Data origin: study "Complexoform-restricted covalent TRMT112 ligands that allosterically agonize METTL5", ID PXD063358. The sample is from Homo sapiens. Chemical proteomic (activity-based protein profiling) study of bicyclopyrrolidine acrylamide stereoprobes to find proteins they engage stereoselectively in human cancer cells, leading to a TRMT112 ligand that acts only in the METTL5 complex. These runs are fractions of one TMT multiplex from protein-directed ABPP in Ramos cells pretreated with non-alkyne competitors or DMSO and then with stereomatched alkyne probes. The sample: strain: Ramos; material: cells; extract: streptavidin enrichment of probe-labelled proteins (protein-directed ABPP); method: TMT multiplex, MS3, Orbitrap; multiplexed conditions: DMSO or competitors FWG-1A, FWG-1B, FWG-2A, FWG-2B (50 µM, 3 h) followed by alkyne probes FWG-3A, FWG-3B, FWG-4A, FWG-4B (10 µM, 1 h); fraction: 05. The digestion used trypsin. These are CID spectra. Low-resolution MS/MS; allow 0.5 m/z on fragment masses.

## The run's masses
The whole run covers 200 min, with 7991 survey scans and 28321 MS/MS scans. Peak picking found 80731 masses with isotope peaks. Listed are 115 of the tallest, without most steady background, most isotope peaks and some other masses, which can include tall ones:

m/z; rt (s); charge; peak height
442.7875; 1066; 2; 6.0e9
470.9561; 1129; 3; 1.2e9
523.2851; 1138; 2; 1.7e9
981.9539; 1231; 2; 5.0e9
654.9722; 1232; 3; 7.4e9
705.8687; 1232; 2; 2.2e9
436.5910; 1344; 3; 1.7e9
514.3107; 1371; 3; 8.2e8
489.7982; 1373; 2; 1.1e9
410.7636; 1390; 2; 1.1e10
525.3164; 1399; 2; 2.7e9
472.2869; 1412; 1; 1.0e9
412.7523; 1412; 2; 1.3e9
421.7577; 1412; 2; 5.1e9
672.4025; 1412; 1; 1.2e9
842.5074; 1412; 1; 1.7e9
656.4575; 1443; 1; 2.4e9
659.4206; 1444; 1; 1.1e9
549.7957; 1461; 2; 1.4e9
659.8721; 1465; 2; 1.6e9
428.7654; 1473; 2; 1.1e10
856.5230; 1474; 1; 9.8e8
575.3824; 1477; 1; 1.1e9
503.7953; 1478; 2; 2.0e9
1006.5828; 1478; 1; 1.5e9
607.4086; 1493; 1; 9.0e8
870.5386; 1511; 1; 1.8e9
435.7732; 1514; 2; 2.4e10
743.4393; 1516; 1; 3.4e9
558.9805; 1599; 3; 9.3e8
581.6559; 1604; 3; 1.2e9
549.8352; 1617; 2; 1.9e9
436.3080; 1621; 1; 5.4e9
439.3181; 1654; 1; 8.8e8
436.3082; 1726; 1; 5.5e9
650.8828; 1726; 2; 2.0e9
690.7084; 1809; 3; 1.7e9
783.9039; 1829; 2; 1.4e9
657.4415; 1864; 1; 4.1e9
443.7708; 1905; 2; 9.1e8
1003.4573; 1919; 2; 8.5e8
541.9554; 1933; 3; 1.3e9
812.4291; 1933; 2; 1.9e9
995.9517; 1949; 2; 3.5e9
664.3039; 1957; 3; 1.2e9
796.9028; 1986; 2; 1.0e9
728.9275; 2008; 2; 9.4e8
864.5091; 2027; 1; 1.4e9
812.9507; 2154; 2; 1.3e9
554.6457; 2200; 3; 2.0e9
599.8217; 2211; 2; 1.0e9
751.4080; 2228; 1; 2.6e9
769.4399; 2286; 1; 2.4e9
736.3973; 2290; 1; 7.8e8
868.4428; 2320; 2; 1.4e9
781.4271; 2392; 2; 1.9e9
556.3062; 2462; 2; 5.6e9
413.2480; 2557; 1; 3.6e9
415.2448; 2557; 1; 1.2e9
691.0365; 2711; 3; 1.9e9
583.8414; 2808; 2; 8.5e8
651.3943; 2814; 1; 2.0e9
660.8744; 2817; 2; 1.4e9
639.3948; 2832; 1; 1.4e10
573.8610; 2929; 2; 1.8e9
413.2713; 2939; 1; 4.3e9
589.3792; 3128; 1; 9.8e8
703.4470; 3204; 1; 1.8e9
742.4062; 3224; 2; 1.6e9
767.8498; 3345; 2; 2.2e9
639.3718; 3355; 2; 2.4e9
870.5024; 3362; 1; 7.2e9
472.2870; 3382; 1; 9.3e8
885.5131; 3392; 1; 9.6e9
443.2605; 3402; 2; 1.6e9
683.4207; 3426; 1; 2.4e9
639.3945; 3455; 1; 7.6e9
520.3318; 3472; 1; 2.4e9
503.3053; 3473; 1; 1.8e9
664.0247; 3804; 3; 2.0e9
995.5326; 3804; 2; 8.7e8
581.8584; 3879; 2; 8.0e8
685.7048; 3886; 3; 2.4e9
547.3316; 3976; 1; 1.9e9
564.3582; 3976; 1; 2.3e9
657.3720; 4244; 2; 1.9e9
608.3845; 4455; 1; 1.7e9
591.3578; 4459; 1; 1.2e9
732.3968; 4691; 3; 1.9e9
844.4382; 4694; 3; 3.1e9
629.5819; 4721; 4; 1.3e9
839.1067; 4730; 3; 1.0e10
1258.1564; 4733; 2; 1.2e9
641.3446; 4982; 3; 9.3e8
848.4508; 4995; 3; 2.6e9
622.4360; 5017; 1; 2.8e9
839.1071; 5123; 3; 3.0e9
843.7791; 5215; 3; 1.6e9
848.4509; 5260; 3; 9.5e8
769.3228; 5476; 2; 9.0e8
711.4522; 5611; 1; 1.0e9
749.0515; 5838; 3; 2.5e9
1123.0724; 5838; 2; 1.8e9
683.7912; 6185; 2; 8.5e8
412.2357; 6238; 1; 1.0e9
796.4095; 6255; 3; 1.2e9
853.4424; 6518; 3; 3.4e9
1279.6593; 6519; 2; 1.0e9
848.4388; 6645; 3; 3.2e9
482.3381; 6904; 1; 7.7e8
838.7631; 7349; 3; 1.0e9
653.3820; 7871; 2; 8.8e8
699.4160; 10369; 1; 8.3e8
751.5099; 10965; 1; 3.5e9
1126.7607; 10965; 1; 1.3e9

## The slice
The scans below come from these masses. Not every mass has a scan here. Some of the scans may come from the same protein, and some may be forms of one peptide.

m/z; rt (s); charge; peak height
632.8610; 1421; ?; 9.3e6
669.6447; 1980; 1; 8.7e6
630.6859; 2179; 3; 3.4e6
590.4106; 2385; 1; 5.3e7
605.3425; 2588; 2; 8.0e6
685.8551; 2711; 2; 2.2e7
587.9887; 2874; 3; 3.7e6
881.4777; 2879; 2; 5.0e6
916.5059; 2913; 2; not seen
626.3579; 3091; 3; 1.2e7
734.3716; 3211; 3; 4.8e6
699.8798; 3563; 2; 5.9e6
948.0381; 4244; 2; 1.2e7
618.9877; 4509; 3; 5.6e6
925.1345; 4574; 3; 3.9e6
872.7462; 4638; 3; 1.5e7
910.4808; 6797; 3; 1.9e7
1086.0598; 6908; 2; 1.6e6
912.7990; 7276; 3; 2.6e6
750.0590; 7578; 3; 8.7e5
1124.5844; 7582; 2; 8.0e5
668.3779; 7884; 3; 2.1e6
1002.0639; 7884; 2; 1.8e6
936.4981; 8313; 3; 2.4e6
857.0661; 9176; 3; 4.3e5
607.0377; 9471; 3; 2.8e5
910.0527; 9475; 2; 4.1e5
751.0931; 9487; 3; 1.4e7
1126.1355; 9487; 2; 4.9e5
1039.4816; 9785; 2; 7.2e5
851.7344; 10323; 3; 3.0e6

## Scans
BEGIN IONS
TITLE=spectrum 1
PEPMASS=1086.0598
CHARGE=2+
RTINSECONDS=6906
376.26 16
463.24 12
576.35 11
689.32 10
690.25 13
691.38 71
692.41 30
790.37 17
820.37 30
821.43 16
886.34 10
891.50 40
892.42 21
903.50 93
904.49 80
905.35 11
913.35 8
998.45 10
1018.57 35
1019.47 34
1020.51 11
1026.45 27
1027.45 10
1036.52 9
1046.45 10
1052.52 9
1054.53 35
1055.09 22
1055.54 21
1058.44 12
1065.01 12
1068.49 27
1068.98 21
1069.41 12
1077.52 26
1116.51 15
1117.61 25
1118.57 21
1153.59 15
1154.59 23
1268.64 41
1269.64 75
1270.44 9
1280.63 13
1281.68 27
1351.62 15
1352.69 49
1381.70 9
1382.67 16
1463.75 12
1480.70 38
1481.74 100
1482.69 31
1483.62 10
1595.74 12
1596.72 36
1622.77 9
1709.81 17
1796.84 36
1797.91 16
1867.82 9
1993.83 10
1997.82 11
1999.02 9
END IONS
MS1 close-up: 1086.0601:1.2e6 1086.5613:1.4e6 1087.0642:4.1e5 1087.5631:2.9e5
Proposed peptides:
#1 (tmtpro)-ASIDEAYVDLTSAVQER - 0.99
Peak identities: 689.32 (y6), 790.37 (y7), 903.50 (y8), 1018.57 (y9), 1117.61 (y10), 1280.63 (y11), 1351.62 (y12), 1480.70 (y13), 1595.74 (y14), 376.26 (b1), 463.24 (b2), 576.35 (b3), 691.38 (b4), 820.37 (b5), 891.50 (b6), 1054.53 (b7), 1153.59 (b8), 1268.64 (b9), 1381.70 (b10), 1867.82 (b15), 1463.75 (y13-NH3), 1036.52 (b7-H2O), 1622.77 (b13-H2O), 1026.45 (a7), 692.41 (b4 isotope), 821.43 (b5 isotope), 892.42 (b6 isotope), 1118.57 (y10 isotope)

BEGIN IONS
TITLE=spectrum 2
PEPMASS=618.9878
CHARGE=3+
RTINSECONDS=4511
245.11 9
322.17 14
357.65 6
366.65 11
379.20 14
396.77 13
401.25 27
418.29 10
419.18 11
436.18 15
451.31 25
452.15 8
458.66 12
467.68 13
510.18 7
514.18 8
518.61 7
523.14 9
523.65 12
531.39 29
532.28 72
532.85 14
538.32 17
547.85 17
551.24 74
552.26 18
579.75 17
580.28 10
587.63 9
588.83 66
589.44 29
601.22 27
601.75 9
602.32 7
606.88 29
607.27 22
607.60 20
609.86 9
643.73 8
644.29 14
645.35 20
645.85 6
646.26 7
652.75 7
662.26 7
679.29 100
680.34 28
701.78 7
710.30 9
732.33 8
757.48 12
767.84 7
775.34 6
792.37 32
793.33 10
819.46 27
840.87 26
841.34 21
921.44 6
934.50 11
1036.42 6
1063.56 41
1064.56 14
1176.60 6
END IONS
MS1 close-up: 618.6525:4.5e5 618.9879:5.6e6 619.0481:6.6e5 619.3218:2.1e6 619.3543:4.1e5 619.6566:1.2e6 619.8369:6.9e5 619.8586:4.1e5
Proposed peptides:
#1 (tmtpro)-LINSSDELQDNFR - 0.99
Peak identities: 322.17 (y2), 436.18 (y3), 551.24 (y4), 679.29 (y5), 792.37 (y6), 396.77 (y6(2+)), 921.44 (y7), 1036.42 (y8), 518.61 (y8(2+)), 418.29 (b1), 531.39 (b2), 645.35 (b3), 732.33 (b4), 819.46 (b5), 934.50 (b6), 467.68 (b6(2+)), 1063.56 (b7), 532.28 (b7(2+)), 1176.60 (b8), 588.83 (b8(2+)), 652.75 (b9(2+)), 767.84 (b11(2+)), 840.87 (b12(2+)), 419.18 (y3-NH3), 662.26 (y5-NH3), 775.34 (y6-NH3), 710.30 (b10(2+) or y12-H2O(2+)), 552.26 (y4 isotope), 680.34 (y5 isotope), 793.33 (y6 isotope), 1064.56 (b7 isotope)

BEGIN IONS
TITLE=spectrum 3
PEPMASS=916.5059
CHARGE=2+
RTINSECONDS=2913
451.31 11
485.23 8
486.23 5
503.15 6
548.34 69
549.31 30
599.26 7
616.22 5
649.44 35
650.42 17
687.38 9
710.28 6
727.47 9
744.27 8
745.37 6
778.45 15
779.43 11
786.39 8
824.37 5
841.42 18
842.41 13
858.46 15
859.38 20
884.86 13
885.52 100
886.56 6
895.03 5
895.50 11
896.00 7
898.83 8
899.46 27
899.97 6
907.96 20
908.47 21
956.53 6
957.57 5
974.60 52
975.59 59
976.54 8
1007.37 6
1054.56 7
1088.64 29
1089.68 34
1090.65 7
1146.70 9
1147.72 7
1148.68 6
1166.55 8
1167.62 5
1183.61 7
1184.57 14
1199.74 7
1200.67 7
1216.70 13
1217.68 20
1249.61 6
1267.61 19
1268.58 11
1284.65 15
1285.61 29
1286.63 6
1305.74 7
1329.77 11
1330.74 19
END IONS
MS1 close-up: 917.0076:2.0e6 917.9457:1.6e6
Proposed peptides:
#1 NSSTIIQNPVETPK(tmtpro) - 0.99
Peak identities: 451.31 (y1), 548.34 (y2), 649.44 (y3), 778.45 (y4), 974.60 (y6), 1088.64 (y7), 1216.70 (y8), 1329.77 (y9), 503.15 (b5), 616.22 (b6), 744.27 (b7), 858.46 (b8), 1054.56 (b10), 1183.61 (b11), 1284.65 (b12), 956.53 (y6-H2O), 1199.74 (y8-NH3), 485.23 (b5-H2O), 599.26 (b6-NH3), 727.47 (b7-NH3), 841.42 (b8-NH3), 1166.55 (b11-NH3), 1267.61 (b12-NH3), 908.47 (precursor-NH3(2+)), 549.31 (y2 isotope), 650.42 (y3 isotope), 1167.62 (b11-NH3 isotope), 1268.58 (b12-NH3 isotope)

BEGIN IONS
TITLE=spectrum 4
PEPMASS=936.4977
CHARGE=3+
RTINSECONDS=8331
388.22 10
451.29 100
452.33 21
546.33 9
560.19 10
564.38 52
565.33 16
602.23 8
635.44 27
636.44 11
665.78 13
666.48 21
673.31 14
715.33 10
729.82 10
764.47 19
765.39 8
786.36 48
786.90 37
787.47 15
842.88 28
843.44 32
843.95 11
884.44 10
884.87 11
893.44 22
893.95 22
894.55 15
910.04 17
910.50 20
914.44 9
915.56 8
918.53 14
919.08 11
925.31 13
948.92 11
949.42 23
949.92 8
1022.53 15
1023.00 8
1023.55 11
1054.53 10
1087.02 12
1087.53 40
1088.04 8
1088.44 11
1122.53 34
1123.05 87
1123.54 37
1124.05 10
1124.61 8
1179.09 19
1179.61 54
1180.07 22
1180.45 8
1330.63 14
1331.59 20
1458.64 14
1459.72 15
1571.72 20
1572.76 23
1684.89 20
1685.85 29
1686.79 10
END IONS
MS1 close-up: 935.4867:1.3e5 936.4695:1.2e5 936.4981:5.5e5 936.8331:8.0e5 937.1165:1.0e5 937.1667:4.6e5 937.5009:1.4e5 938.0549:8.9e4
Proposed peptides:
#1 (tmtpro)-EFQSEEYLQIITEEEALK(tmtpro) - 0.99
Peak identities: 451.29 (y1), 564.38 (y2), 635.44 (y3), 764.47 (y4), 1022.53 (y6), 1123.54 (y7), 925.31 (b5), 1054.53 (b6), 1330.63 (b8), 1458.64 (b9), 729.82 (b9(2+)), 1571.72 (b10), 786.36 (b10(2+)), 1684.89 (b11), 843.44 (b11(2+)), 893.95 (b12(2+)), 1023.00 (b14(2+)), 1087.53 (b15(2+)), 1122.53 (b16(2+)), 546.33 (y2-H2O), 884.44 (b12-H2O(2+)), 948.92 (b13-H2O(2+)), 452.33 (y1 isotope), 565.33 (y2 isotope), 636.44 (y3 isotope), 765.39 (y4 isotope), 1572.76 (b10 isotope)

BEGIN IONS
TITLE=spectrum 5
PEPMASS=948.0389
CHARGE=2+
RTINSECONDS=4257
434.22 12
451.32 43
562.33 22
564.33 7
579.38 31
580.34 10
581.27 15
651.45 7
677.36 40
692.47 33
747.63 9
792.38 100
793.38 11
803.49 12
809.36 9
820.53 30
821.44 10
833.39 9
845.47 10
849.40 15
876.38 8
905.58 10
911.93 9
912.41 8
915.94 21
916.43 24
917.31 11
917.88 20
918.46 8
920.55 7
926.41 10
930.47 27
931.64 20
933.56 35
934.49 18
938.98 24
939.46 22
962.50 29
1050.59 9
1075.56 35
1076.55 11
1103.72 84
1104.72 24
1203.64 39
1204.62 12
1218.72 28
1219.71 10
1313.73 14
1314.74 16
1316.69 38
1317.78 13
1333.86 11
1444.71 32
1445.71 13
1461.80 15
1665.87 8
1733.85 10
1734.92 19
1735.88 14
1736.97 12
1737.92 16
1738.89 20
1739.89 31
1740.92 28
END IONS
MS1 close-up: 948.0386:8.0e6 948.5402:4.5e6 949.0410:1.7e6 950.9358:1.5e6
Proposed peptides:
#1 (tmtpro)-EQDDGILQIQK(tmtpro) - 0.99
Peak identities: 451.32 (y1), 579.38 (y2), 692.47 (y3), 820.53 (y4), 933.56 (y5), 1103.72 (y7), 1218.72 (y8), 1333.86 (y9), 1461.80 (y10), 434.22 (b1), 562.33 (b2), 677.36 (b3), 792.38 (b4), 849.40 (b5), 962.50 (b6), 1075.56 (b7), 1203.64 (b8), 1316.69 (b9), 1444.71 (b10), 803.49 (y4-NH3), 938.98 (precursor-H2O(2+)), 580.34 (y2 isotope), 793.38 (b4 isotope), 821.44 (y4 isotope), 934.49 (y5 isotope), 1076.55 (b7 isotope), 1104.72 (y7 isotope), 1204.62 (b8 isotope), 1219.71 (y8 isotope), 1317.78 (b9 isotope), 1445.71 (b10 isotope)

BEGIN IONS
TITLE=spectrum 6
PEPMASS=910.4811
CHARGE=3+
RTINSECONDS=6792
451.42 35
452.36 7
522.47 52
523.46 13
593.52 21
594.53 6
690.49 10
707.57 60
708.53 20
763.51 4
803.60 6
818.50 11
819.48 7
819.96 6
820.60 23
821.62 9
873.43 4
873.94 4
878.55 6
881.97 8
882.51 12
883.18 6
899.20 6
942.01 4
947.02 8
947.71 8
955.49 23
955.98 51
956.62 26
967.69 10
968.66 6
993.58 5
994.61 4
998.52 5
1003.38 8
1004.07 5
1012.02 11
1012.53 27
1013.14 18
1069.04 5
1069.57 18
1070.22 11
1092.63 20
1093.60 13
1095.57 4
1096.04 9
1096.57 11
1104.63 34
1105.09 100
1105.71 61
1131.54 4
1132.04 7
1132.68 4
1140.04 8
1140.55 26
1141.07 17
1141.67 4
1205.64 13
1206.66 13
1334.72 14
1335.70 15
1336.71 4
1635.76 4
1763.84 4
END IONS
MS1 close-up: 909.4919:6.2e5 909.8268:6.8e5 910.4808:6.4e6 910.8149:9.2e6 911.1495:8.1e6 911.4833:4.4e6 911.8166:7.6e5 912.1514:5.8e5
Proposed peptides: not identified

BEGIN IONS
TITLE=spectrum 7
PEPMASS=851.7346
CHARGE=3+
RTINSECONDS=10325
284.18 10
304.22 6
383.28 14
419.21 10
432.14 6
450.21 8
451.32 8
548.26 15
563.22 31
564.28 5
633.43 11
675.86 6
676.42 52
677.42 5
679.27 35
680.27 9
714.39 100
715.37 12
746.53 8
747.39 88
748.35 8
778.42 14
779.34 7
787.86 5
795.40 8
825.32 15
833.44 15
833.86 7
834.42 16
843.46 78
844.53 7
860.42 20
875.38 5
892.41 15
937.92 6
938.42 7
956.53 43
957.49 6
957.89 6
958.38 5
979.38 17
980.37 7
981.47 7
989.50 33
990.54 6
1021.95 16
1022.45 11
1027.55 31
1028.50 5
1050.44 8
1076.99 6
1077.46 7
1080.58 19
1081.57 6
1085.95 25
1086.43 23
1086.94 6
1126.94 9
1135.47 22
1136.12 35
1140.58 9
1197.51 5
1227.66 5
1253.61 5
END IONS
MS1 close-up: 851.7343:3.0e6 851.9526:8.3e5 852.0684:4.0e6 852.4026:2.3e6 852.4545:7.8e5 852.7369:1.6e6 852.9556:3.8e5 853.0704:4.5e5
Proposed peptides:
#1 (ac)-AAVVQQNDLVFEFASNVMEDER - 0.99
Peak identities: 304.22 (y2), 419.21 (y3), 548.26 (y4), 679.27 (y5), 778.42 (y6), 892.41 (y7), 979.38 (y8), 1050.44 (y9), 1197.51 (y10), 843.46 (y14(2+)), 957.89 (y16(2+)), 1021.95 (y17(2+)), 1085.95 (y18(2+)), 1135.47 (y19(2+)), 284.18 (b3), 383.28 (b4), 981.47 (b9), 1080.58 (b10), 1227.66 (b11), 787.86 (b14(2+)), 937.92 (b17(2+)), 875.38 (y7-NH3), 834.42 (y14-H2O(2+)), 1076.99 (y18-H2O(2+)), 680.27 (y5 isotope), 779.34 (y6 isotope), 980.37 (y8 isotope), 1081.57 (b10 isotope)

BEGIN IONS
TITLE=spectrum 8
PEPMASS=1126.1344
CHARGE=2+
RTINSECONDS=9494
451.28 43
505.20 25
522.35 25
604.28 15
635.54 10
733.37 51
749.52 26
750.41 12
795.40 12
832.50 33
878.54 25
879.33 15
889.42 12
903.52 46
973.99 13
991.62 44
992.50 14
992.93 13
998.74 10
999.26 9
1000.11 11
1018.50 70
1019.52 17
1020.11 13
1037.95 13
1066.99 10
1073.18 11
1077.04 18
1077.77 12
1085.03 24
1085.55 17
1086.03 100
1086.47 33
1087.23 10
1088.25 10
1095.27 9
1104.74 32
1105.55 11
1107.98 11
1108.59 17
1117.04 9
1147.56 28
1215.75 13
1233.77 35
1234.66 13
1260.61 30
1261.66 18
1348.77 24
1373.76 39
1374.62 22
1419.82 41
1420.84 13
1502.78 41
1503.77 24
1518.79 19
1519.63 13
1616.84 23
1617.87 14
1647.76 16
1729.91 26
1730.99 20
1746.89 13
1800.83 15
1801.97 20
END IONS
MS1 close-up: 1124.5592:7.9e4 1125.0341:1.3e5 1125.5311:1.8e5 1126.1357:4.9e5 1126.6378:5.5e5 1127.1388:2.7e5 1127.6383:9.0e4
Proposed peptides:
#1 (tmtpro)-AEVEVADELLENLAK(tmtpro) - 0.99
Peak identities: 451.28 (y1), 522.35 (y2), 635.54 (y3), 749.52 (y4), 878.54 (y5), 991.62 (y6), 1104.74 (y7), 1233.77 (y8), 1348.77 (y9), 1419.82 (y10), 1518.79 (y11), 1746.89 (y13), 505.20 (b2), 604.28 (b3), 733.37 (b4), 832.50 (b5), 903.52 (b6), 1018.50 (b7), 1147.56 (b8), 1260.61 (b9), 1373.76 (b10), 1502.78 (b11), 1616.84 (b12), 1729.91 (b13), 1800.83 (b14), 1215.75 (y8-H2O), 1117.04 (precursor-H2O(2+)), 750.41 (y4 isotope), 992.50 (y6 isotope), 1019.52 (b7 isotope), 1105.55 (y7 isotope), 1234.66 (y8 isotope), 1261.66 (b9 isotope), 1374.62 (b10 isotope), 1420.84 (y10 isotope), 1503.77 (b11 isotope), 1519.63 (y11 isotope), 1617.87 (b12 isotope), 1730.99 (b13 isotope), 1801.97 (b14 isotope)

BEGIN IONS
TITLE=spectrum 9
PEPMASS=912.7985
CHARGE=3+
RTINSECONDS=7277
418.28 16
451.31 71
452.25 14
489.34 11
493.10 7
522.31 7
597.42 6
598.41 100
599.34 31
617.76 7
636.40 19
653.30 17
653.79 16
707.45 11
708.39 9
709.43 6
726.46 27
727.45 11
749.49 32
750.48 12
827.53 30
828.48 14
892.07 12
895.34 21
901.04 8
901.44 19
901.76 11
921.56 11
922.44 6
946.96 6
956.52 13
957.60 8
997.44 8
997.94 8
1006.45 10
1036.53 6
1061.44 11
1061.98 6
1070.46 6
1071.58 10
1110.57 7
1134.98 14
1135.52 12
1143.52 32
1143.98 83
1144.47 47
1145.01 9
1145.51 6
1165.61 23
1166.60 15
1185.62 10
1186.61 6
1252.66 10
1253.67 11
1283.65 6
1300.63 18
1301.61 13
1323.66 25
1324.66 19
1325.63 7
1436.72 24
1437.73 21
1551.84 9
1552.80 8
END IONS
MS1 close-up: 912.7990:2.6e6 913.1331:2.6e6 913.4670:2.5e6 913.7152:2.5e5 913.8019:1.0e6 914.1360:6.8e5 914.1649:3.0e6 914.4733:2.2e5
Proposed peptides:
#1 (tmtpro)-IAFLGDDESALDNDETQFK(tmtpro) - 0.99
Peak identities: 451.31 (y1), 598.41 (y2), 726.46 (y3), 827.53 (y4), 956.52 (y5), 1071.58 (y6), 1185.62 (y7), 1300.63 (y8), 707.45 (y9(2+)), 418.28 (b1), 489.34 (b2), 636.40 (b3), 749.49 (b4), 921.56 (b6), 1036.53 (b7), 1165.61 (b8), 1252.66 (b9), 1323.66 (b10), 1436.72 (b11), 1551.84 (b12), 1006.45 (b16(2+)), 1070.46 (b17(2+)), 1143.98 (b18(2+)), 1283.65 (y8-NH3), 617.76 (b9-H2O(2+)), 653.30 (b10-H2O(2+)), 452.25 (y1 isotope), 599.34 (y2 isotope), 727.45 (y3 isotope), 750.48 (b4 isotope), 828.48 (y4 isotope), 922.44 (b6 isotope), 957.60 (y5 isotope), 1166.60 (b8 isotope), 1186.61 (y7 isotope), 1301.61 (y8 isotope), 1324.66 (b10 isotope), 1437.73 (b11 isotope), 1552.80 (b12 isotope)

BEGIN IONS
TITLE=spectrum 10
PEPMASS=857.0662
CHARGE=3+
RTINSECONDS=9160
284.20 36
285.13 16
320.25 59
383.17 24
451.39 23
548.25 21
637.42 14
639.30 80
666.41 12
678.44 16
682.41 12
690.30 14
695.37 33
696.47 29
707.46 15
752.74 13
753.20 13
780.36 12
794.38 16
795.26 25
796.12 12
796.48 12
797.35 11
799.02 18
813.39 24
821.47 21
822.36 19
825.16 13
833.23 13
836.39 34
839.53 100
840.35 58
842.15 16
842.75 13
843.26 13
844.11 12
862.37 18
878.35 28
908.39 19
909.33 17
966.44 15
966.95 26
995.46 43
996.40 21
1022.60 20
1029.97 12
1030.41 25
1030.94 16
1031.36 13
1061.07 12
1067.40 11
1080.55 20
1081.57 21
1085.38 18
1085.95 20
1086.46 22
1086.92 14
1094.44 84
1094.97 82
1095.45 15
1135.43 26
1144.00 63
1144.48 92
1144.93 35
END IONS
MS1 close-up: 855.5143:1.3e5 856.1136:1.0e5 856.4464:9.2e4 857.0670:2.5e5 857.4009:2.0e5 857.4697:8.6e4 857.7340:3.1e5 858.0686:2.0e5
Compared with scan 7, the neutral mass is about 15.99 Da heavier. Shared peaks include scan 7's b3, b4, b10 and y4. Shifted by that mass, divided by the ion's charge: that scan's y5 to 695.37, y6 to 794.38, y7 to 908.39, y8 to 995.46, y17(2+) to 1029.97.
Proposed peptides:
#1 (ac)-AAVVQQNDLVFEFASNVM(ox)EDER - 0.99
Peak identities: 548.25 (y4), 695.37 (y5), 794.38 (y6), 908.39 (y7), 995.46 (y8), 795.26 (y13(2+)), 1029.97 (y17(2+)), 1094.44 (y18(2+)), 1144.00 (y19(2+)), 284.20 (b3), 383.17 (b4), 639.30 (b6), 1080.55 (b10), 752.74 (b13(2+)), 996.40 (y8 isotope)

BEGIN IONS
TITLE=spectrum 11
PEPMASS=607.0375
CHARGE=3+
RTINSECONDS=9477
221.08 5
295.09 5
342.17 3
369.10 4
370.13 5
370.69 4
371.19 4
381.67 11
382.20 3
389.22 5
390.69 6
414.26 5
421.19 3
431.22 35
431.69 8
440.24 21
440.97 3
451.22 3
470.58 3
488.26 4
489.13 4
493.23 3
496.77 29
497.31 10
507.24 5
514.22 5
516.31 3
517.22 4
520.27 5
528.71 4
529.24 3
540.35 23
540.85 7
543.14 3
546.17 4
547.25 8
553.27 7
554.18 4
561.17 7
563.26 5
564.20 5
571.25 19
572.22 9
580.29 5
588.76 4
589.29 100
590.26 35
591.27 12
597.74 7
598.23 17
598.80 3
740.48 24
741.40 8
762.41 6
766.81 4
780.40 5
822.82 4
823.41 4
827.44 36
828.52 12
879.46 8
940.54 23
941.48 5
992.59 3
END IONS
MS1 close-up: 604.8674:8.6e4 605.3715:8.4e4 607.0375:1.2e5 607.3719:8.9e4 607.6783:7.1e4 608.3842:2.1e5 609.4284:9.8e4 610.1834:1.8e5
Proposed peptides:
#1 (tmtpro)-FGAVTVISPLELIR - 0.90
Peak identities: 740.48 (y6), 827.44 (y7), 414.26 (y7(2+)), 940.54 (y8), 520.27 (y9(2+)), 571.25 (y10(2+)), 580.29 (b3), 780.40 (b5), 879.46 (b6), 440.24 (b6(2+)), 992.59 (b7), 496.77 (b7(2+)), 540.35 (b8(2+)), 589.29 (b9(2+)), 762.41 (b5-H2O), 741.40 (y6 isotope), 828.52 (y7 isotope), 941.48 (y8 isotope)

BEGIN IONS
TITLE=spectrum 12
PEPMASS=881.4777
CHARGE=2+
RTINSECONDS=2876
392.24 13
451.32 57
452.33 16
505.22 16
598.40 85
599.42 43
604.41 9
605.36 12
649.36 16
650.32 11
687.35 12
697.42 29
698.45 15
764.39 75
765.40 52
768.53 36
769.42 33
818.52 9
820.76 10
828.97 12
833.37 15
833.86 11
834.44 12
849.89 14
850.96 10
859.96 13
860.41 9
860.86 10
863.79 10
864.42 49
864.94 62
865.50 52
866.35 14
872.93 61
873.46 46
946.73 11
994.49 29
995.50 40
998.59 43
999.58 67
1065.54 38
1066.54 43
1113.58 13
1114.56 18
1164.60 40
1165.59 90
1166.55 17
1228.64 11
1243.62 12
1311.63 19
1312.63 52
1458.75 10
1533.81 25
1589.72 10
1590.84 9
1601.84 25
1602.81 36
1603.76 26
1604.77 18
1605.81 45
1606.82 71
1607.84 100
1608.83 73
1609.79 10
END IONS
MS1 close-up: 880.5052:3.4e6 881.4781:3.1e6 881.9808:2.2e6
Proposed peptides:
#1 (tmtpro)-SQEDTEAVFK(tmtpro) - 0.99
Peak identities: 451.32 (y1), 598.40 (y2), 697.42 (y3), 768.53 (y4), 998.59 (y6), 1113.58 (y7), 392.24 (b1), 649.36 (b3), 764.39 (b4), 865.50 (b5), 994.49 (b6), 1065.54 (b7), 1164.60 (b8), 1311.63 (b9), 873.46 (precursor-NH3(2+)), 452.33 (y1 isotope), 599.42 (y2 isotope), 698.45 (y3 isotope), 866.35 (b5 isotope)

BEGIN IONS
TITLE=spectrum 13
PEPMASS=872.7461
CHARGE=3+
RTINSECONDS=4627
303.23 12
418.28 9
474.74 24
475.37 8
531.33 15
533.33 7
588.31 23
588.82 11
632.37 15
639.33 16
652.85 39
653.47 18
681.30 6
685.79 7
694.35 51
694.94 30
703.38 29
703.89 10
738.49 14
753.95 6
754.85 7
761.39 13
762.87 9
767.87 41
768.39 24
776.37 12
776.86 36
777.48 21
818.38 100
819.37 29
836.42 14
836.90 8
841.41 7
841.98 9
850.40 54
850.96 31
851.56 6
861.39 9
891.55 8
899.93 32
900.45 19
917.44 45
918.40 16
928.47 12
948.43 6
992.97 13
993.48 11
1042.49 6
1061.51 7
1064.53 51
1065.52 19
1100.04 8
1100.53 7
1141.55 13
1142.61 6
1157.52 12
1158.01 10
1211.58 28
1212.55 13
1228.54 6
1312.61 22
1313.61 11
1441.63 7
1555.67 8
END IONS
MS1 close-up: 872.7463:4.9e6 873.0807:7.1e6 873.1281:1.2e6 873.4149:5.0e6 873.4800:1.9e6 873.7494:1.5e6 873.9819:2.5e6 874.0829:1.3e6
Proposed peptides:
#1 (tmtpro)-NGYHGDLNETFFVGEVDDGAR - 0.99
Peak identities: 303.23 (y3), 418.28 (y4), 533.33 (y5), 632.37 (y6), 761.39 (y7), 818.38 (y8), 917.44 (y9), 1064.53 (y10), 1211.58 (y11), 1312.61 (y12), 1441.63 (y13), 1555.67 (y14), 639.33 (b3), 776.37 (b4), 948.43 (b6), 474.74 (b6(2+)), 1061.51 (b7), 531.33 (b7(2+)), 588.31 (b8(2+)), 652.85 (b9(2+)), 703.38 (b10(2+)), 776.86 (b11(2+)), 850.40 (b12(2+)), 899.93 (b13(2+)), 928.47 (b14(2+)), 992.97 (b15(2+)), 1042.49 (b16(2+)), 1158.01 (b18(2+)), 694.35 (b10-H2O(2+)), 767.87 (b11-H2O(2+)), 841.41 (b12-H2O(2+)), 819.37 (y8 isotope), 918.40 (y9 isotope), 1065.52 (y10 isotope), 1212.55 (y11 isotope), 1313.61 (y12 isotope)

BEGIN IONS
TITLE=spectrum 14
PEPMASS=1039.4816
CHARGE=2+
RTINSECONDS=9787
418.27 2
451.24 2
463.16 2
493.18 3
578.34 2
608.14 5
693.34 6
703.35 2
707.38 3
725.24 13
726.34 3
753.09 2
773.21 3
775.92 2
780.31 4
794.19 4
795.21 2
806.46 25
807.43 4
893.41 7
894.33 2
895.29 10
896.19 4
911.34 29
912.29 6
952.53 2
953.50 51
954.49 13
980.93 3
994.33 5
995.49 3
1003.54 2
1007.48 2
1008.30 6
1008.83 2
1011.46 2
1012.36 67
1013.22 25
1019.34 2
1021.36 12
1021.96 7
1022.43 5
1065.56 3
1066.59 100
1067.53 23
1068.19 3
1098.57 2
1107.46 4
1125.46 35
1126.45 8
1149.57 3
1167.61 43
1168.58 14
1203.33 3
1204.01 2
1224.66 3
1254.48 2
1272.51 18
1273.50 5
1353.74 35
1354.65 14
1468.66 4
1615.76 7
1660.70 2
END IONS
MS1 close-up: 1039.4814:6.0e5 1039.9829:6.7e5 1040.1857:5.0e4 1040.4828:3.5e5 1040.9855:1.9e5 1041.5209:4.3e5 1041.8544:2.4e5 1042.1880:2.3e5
Proposed peptides:
#1 (tmtpro)-LC(cam)DLFITGEDFDDDV - 0.99
Peak identities: 463.16 (y4), 725.24 (y6), 911.34 (y8), 1012.36 (y9), 1125.46 (y10), 1272.51 (y11), 1660.70 (y14), 418.27 (b1), 578.34 (b2), 693.34 (b3), 806.46 (b4), 953.50 (b5), 1066.59 (b6), 1167.61 (b7), 1224.66 (b8), 1353.74 (b9), 1468.66 (b10), 1615.76 (b11), 893.41 (y8-H2O), 994.33 (y9-H2O), 1107.46 (y10-H2O), 1254.48 (y11-H2O), 1149.57 (b7-H2O), 726.34 (y6 isotope), 807.43 (b4 isotope), 894.33 (y8-H2O isotope), 912.29 (y8 isotope), 954.49 (b5 isotope), 995.49 (y9-H2O isotope), 1013.22 (y9 isotope), 1067.53 (b6 isotope), 1126.45 (y10 isotope), 1168.58 (b7 isotope), 1273.50 (y11 isotope), 1354.65 (b9 isotope)

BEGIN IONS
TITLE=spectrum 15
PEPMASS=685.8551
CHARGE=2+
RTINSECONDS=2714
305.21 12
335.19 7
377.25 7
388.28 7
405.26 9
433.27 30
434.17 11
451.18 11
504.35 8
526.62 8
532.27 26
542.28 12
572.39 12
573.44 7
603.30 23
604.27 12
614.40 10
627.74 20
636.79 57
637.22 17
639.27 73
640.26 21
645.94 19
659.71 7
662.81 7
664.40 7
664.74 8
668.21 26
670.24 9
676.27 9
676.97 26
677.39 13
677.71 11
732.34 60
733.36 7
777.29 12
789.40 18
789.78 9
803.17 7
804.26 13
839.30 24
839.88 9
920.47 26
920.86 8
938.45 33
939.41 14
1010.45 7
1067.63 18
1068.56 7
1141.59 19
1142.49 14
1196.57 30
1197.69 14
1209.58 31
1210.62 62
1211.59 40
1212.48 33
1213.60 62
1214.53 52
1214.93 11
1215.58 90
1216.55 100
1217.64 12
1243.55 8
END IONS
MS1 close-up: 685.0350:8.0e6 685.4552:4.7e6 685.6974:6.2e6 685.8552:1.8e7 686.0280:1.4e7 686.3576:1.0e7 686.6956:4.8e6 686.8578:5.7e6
Proposed peptides:
#1 (tmtpro)-QVAEGMFER - 0.99
Peak identities: 451.18 (y3), 639.27 (y5), 839.30 (y7), 938.45 (y8), 433.27 (b1), 532.27 (b2), 603.30 (b3), 732.34 (b4), 789.40 (b5), 920.47 (b6), 1067.63 (b7), 1196.57 (b8), 405.26 (a1), 504.35 (a2), 676.97 (precursor-H2O(2+)), 604.27 (b3 isotope), 640.26 (y5 isotope), 733.36 (b4 isotope), 939.41 (y8 isotope), 1068.56 (b7 isotope), 1197.69 (b8 isotope)

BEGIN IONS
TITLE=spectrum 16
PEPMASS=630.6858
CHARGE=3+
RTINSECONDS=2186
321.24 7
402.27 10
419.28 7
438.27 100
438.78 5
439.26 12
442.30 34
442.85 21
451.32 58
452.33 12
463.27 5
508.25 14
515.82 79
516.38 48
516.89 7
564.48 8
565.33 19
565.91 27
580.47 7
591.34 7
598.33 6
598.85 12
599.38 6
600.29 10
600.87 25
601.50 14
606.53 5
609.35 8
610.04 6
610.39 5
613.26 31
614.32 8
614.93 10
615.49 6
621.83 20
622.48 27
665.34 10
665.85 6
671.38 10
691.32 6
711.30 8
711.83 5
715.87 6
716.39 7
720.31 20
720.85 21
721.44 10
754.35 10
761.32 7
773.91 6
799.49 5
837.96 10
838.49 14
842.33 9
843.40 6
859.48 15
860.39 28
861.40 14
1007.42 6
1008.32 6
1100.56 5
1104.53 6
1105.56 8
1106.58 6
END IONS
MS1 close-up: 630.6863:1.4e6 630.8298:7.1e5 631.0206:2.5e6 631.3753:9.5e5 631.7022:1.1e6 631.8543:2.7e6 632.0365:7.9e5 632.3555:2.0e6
Proposed peptides:
#1 SQEDTEAVFK(tmtpro)K(tmtpro) - 0.99
Peak identities: 451.32 (y1), 515.82 (y3(2+)), 565.33 (y4(2+)), 600.87 (y5(2+)), 665.34 (y6(2+)), 715.87 (y7(2+)), 837.96 (y9(2+)), 761.32 (b7), 860.39 (b8), 1007.42 (b9), 720.85 (b10(2+)), 842.33 (b8-H2O), 442.30 (y2(2+) or b4-H2O), 452.33 (y1 isotope), 843.40 (b8-H2O isotope), 861.40 (b8 isotope)

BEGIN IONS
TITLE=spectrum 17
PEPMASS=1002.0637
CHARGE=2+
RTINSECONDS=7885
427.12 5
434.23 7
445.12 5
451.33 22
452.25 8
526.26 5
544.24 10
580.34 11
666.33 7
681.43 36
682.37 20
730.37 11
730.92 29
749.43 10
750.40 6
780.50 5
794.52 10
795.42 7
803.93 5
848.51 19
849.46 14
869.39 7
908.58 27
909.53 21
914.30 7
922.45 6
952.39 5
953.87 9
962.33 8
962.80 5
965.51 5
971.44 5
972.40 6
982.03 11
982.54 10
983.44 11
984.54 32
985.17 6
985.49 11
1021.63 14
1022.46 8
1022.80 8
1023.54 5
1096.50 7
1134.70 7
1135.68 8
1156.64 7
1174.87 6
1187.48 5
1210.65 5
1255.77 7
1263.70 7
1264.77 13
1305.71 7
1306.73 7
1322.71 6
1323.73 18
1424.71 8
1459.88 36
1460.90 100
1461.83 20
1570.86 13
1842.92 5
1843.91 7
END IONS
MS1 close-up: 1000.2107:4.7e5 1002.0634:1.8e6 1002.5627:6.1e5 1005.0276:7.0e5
Proposed peptides:
#1 SELDVPVEILNITEK(tmtpro) - 0.99
Peak identities: 451.33 (y1), 580.34 (y2), 681.43 (y3), 794.52 (y4), 908.58 (y5), 1021.63 (y6), 1134.70 (y7), 1263.70 (y8), 1459.88 (y10), 730.92 (y10(2+)), 445.12 (b4), 544.24 (b5), 869.39 (b8), 982.54 (b9), 1322.71 (b12), 434.23 (y1-NH3), 427.12 (b4-H2O), 526.26 (b5-H2O), 965.51 (b9-NH3), 1305.71 (b12-NH3), 452.25 (y1 isotope), 682.37 (y3 isotope), 1022.46 (y6 isotope), 1306.73 (b12-NH3 isotope)

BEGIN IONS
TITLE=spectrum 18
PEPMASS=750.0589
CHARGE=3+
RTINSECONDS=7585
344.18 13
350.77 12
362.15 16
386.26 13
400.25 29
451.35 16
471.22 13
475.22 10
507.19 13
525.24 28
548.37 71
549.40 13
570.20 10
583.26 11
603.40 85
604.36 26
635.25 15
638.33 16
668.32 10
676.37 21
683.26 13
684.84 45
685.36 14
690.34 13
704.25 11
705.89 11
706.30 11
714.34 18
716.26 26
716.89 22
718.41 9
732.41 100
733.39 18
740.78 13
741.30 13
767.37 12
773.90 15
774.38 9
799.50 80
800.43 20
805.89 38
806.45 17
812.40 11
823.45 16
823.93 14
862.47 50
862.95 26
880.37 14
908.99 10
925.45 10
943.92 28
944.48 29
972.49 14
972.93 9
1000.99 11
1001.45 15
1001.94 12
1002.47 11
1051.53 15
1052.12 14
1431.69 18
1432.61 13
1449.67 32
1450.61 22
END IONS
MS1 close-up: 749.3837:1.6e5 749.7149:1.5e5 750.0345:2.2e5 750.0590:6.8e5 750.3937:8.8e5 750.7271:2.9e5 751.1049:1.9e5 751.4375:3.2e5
Proposed peptides:
#1 (tmtpro)-GLQPVPDEEVIELYGGTQ - 0.90
Peak identities: 362.15 (y4), 525.24 (y5), 638.33 (y6), 767.37 (y7), 880.37 (y8), 1449.67 (y13), 475.22 (b2), 603.40 (b3), 799.50 (b5), 635.25 (b9(2+)), 684.84 (b10(2+)), 805.89 (b12(2+)), 862.47 (b13(2+)), 944.48 (b14(2+)), 972.49 (b15(2+)), 1000.99 (b16(2+)), 1051.53 (b17(2+)), 344.18 (y4-H2O), 507.19 (y5-H2O), 1431.69 (y13-H2O), 732.41 (b11-H2O(2+)), 604.36 (b3 isotope), 800.43 (b5 isotope), 1432.61 (y13-H2O isotope), 1450.61 (y13 isotope)

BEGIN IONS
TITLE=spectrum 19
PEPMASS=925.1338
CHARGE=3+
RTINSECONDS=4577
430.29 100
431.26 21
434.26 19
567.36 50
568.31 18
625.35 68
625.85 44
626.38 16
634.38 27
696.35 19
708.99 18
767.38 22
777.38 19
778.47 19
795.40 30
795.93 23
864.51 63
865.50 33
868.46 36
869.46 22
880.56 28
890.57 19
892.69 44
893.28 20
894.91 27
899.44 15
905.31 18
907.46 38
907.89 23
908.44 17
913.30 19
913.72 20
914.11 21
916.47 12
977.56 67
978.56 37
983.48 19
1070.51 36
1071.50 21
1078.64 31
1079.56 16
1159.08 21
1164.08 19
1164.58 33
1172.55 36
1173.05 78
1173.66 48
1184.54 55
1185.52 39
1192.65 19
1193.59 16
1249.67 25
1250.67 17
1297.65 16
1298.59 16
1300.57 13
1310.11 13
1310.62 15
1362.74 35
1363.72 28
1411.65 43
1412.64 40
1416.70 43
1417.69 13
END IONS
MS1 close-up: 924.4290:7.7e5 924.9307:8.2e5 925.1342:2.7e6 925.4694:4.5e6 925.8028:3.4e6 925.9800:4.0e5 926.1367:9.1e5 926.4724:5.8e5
Proposed peptides:
#1 (tmtpro)-SLETEITNGINLNSDTAEHPGTR - 0.99
Peak identities: 430.29 (y4), 567.36 (y5), 696.35 (y6), 767.38 (y7), 868.46 (y8), 983.48 (y9), 1070.51 (y10), 1184.54 (y11), 1297.65 (y12), 1411.65 (y13), 634.38 (b3), 864.51 (b5), 977.56 (b6), 1078.64 (b7), 1192.65 (b8), 1362.74 (b10), 795.93 (b12(2+)), 1173.05 (b19(2+)), 1300.57 (b22(2+)), 1249.67 (b9 or b21(2+)), 431.26 (y4 isotope), 568.31 (y5 isotope), 865.50 (b5 isotope), 869.46 (y8 isotope), 978.56 (b6 isotope), 1071.50 (y10 isotope), 1079.56 (b7 isotope), 1185.52 (y11 isotope), 1193.59 (b8 isotope), 1298.59 (y12 isotope), 1363.72 (b10 isotope), 1412.64 (y13 isotope)

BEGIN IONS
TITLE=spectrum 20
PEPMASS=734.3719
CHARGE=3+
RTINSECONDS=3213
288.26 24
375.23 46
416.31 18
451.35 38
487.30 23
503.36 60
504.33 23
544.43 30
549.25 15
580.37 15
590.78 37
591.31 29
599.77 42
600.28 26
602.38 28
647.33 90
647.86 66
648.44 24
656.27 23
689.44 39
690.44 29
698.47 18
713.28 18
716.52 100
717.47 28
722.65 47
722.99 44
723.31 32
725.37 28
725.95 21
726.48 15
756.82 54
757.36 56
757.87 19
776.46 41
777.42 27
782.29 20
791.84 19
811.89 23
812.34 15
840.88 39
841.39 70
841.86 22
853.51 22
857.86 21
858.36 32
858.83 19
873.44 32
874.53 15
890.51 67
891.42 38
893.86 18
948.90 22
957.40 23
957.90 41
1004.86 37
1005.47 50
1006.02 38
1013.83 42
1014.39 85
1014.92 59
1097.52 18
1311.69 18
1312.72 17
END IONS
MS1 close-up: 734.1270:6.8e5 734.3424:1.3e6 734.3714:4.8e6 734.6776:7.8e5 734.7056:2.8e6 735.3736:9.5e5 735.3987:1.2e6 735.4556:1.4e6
Proposed peptides:
#1 (tmtpro)-TSTMQDETLNSSVQSIR - 0.99
Peak identities: 288.26 (y2), 375.23 (y3), 503.36 (y4), 602.38 (y5), 689.44 (y6), 776.46 (y7), 890.51 (y8), 725.37 (b4), 853.51 (b5), 1097.52 (b7), 549.25 (b7(2+)), 599.77 (b8(2+)), 1311.69 (b9), 656.27 (b9(2+)), 713.28 (b10(2+)), 757.36 (b11(2+)), 957.90 (b15(2+)), 1014.39 (b16(2+)), 590.78 (b8-H2O(2+)), 647.33 (b9-H2O(2+)), 504.33 (y4 isotope), 777.42 (y7 isotope), 891.42 (y8 isotope), 1312.72 (b9 isotope)

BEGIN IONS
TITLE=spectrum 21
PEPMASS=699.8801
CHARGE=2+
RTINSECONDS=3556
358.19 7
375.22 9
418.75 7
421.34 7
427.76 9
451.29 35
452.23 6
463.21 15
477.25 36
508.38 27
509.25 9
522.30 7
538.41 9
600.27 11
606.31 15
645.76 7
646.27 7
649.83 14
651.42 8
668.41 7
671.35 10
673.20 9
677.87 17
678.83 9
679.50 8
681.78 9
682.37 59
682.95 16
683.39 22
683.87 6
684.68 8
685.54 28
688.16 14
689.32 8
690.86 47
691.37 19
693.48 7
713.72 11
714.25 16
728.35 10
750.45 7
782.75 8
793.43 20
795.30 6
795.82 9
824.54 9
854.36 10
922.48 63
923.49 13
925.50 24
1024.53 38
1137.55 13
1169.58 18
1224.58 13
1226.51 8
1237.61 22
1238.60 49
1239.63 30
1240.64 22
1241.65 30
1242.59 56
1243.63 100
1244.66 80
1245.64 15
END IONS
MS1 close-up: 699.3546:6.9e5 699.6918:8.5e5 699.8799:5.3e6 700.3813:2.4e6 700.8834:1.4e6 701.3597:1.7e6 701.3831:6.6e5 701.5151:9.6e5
Proposed peptides:
#1 (tmtpro)-GDETFAVLSR - 0.99
Peak identities: 375.22 (y3), 793.43 (y7), 922.48 (y8), 477.25 (b2), 606.31 (b3), 854.36 (b5), 925.50 (b6), 1024.53 (b7), 1137.55 (b8), 1224.58 (b9), 358.19 (y3-NH3), 690.86 (precursor-H2O(2+)), 923.49 (y8 isotope)

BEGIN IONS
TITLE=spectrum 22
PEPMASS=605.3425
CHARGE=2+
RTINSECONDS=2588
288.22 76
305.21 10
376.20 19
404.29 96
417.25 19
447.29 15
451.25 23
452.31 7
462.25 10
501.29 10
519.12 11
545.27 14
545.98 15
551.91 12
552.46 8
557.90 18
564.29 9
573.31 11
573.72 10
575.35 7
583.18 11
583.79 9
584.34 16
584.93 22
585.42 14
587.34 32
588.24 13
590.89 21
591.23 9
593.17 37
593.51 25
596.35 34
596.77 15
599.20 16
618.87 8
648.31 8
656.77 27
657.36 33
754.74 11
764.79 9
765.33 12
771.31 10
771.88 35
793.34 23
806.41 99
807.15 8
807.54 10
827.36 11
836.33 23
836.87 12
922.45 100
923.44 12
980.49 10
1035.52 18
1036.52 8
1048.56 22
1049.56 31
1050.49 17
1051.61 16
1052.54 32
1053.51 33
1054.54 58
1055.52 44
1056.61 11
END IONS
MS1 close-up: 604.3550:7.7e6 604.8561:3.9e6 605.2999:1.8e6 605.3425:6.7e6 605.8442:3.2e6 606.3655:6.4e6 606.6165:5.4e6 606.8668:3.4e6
Proposed peptides:
#1 (tmtpro)-VPYEEIR - 0.98
Peak identities: 288.22 (y2), 417.25 (y3), 806.41 (y6), 404.29 (b1), 501.29 (b2), 922.45 (b5), 1035.52 (b6), 376.20 (a1), 596.35 (precursor-H2O(2+)), 923.44 (b5 isotope), 1036.52 (b6 isotope)

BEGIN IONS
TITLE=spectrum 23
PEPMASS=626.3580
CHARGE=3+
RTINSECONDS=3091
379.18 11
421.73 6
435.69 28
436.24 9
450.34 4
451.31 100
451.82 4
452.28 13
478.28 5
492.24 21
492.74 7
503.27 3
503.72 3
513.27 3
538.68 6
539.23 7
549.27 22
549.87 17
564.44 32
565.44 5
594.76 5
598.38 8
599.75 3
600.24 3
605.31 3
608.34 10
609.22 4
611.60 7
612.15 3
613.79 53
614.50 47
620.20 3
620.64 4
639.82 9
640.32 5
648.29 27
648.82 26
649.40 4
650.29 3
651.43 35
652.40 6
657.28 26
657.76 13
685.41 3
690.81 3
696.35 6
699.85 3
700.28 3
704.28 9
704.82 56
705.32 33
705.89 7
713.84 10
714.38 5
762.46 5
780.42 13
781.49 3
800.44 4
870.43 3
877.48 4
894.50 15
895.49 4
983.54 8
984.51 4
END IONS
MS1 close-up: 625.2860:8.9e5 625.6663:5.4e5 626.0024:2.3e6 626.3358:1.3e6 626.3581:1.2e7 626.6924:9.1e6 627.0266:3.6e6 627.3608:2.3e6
Proposed peptides:
#1 (tmtpro)-AHEDLLNESIK(tmtpro) - 0.99
Peak identities: 451.31 (y1), 564.44 (y2), 651.43 (y3), 780.42 (y4), 894.50 (y5), 513.27 (b2), 379.18 (b4(2+)), 870.43 (b5), 435.69 (b5(2+)), 983.54 (b6), 492.24 (b6(2+)), 549.27 (b7(2+)), 613.79 (b8(2+)), 657.28 (b9(2+)), 713.84 (b10(2+)), 762.46 (y4-H2O), 648.29 (b9-H2O(2+)), 704.82 (b10-H2O(2+)), 565.44 (y2 isotope), 652.40 (y3 isotope), 781.49 (y4 isotope), 895.49 (y5 isotope), 984.51 (b6 isotope)

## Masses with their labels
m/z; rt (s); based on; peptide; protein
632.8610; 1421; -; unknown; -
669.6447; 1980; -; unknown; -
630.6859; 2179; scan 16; SQEDTEAVFK(tmtpro)K(tmtpro); UTP6
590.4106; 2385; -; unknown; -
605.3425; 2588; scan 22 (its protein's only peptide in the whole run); (tmtpro)-VPYEEIR; DIAPH3 (rests on one peptide)
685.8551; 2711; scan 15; (tmtpro)-QVAEGMFER; NUGGC
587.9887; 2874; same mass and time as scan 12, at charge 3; (tmtpro)-SQEDTEAVFK(tmtpro); UTP6
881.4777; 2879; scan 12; (tmtpro)-SQEDTEAVFK(tmtpro); UTP6
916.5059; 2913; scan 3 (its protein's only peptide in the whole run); NSSTIIQNPVETPK(tmtpro); COIL (rests on one peptide)
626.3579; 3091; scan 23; (tmtpro)-AHEDLLNESIK(tmtpro); NUGGC
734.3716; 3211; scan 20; (tmtpro)-TSTMQDETLNSSVQSIR; ELF1
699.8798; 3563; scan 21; (tmtpro)-GDETFAVLSR; NT5DC2
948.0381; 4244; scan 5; (tmtpro)-EQDDGILQIQK(tmtpro); MTMR12
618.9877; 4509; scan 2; (tmtpro)-LINSSDELQDNFR; MTMR12
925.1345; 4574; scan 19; (tmtpro)-SLETEITNGINLNSDTAEHPGTR; TOPBP1
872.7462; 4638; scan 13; (tmtpro)-NGYHGDLNETFFVGEVDDGAR; METAP1
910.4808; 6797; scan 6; unknown; -
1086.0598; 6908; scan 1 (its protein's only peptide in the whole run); (tmtpro)-ASIDEAYVDLTSAVQER; POLH (rests on one peptide)
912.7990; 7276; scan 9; (tmtpro)-IAFLGDDESALDNDETQFK(tmtpro); MTMR12
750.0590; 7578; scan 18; (tmtpro)-GLQPVPDEEVIELYGGTQ; NT5DC2
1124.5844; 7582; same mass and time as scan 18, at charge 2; (tmtpro)-GLQPVPDEEVIELYGGTQ; NT5DC2
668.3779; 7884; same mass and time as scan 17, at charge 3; SELDVPVEILNITEK(tmtpro); SBNO1
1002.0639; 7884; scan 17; SELDVPVEILNITEK(tmtpro); SBNO1
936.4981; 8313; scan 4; (tmtpro)-EFQSEEYLQIITEEEALK(tmtpro); TOPBP1
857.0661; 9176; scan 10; (ac)-AAVVQQNDLVFEFASNVM(ox)EDER; ELF1
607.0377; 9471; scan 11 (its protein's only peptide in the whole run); (tmtpro)-FGAVTVISPLELIR; SLC25A40 (rests on one peptide)
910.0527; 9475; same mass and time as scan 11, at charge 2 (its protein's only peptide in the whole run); (tmtpro)-FGAVTVISPLELIR; SLC25A40 (rests on one peptide)
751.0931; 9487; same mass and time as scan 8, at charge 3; (tmtpro)-AEVEVADELLENLAK(tmtpro); GET4
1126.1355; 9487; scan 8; (tmtpro)-AEVEVADELLENLAK(tmtpro); GET4
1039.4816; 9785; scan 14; (tmtpro)-LC(cam)DLFITGEDFDDDV; MRNIP
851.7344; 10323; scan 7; (ac)-AAVVQQNDLVFEFASNVMEDER; ELF1

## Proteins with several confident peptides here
- Scans 2, 5 and 9: 3 peptides of Myotubularin-related protein 12 (MTMR12, Q9C0I1). These scans cover residues 82-100, 284-294 and 598-610 of its 747 residues.
- Scans 4 and 19: 2 peptides of DNA topoisomerase 2-binding protein 1 (TOPBP1, Q92547). These scans cover residues 32-49 and 747-769 of its 1522 residues.
- Scans 7, 10 and 20: 2 peptides of ETS-related transcription factor Elf-1 (ELF1, P32519). These scans cover residues 2-23 and 403-419 of its 619 residues.
- Scans 12 and 16: 2 peptides of U3 small nucleolar RNA-associated protein 6 homolog (UTP6, Q9NYH9). These scans cover residues 453-463 of its 597 residues.
- Scans 15 and 23: 2 peptides of Nuclear GTPase SLIP-GC (NUGGC, Q68CJ6). These scans cover residues 329-339 and 697-705 of its 796 residues.
- Scans 18 and 21: 2 peptides of 5'-nucleotidase domain-containing protein 2 (NT5DC2, Q9H857). These scans cover residues 147-164 and 247-256 of its 520 residues.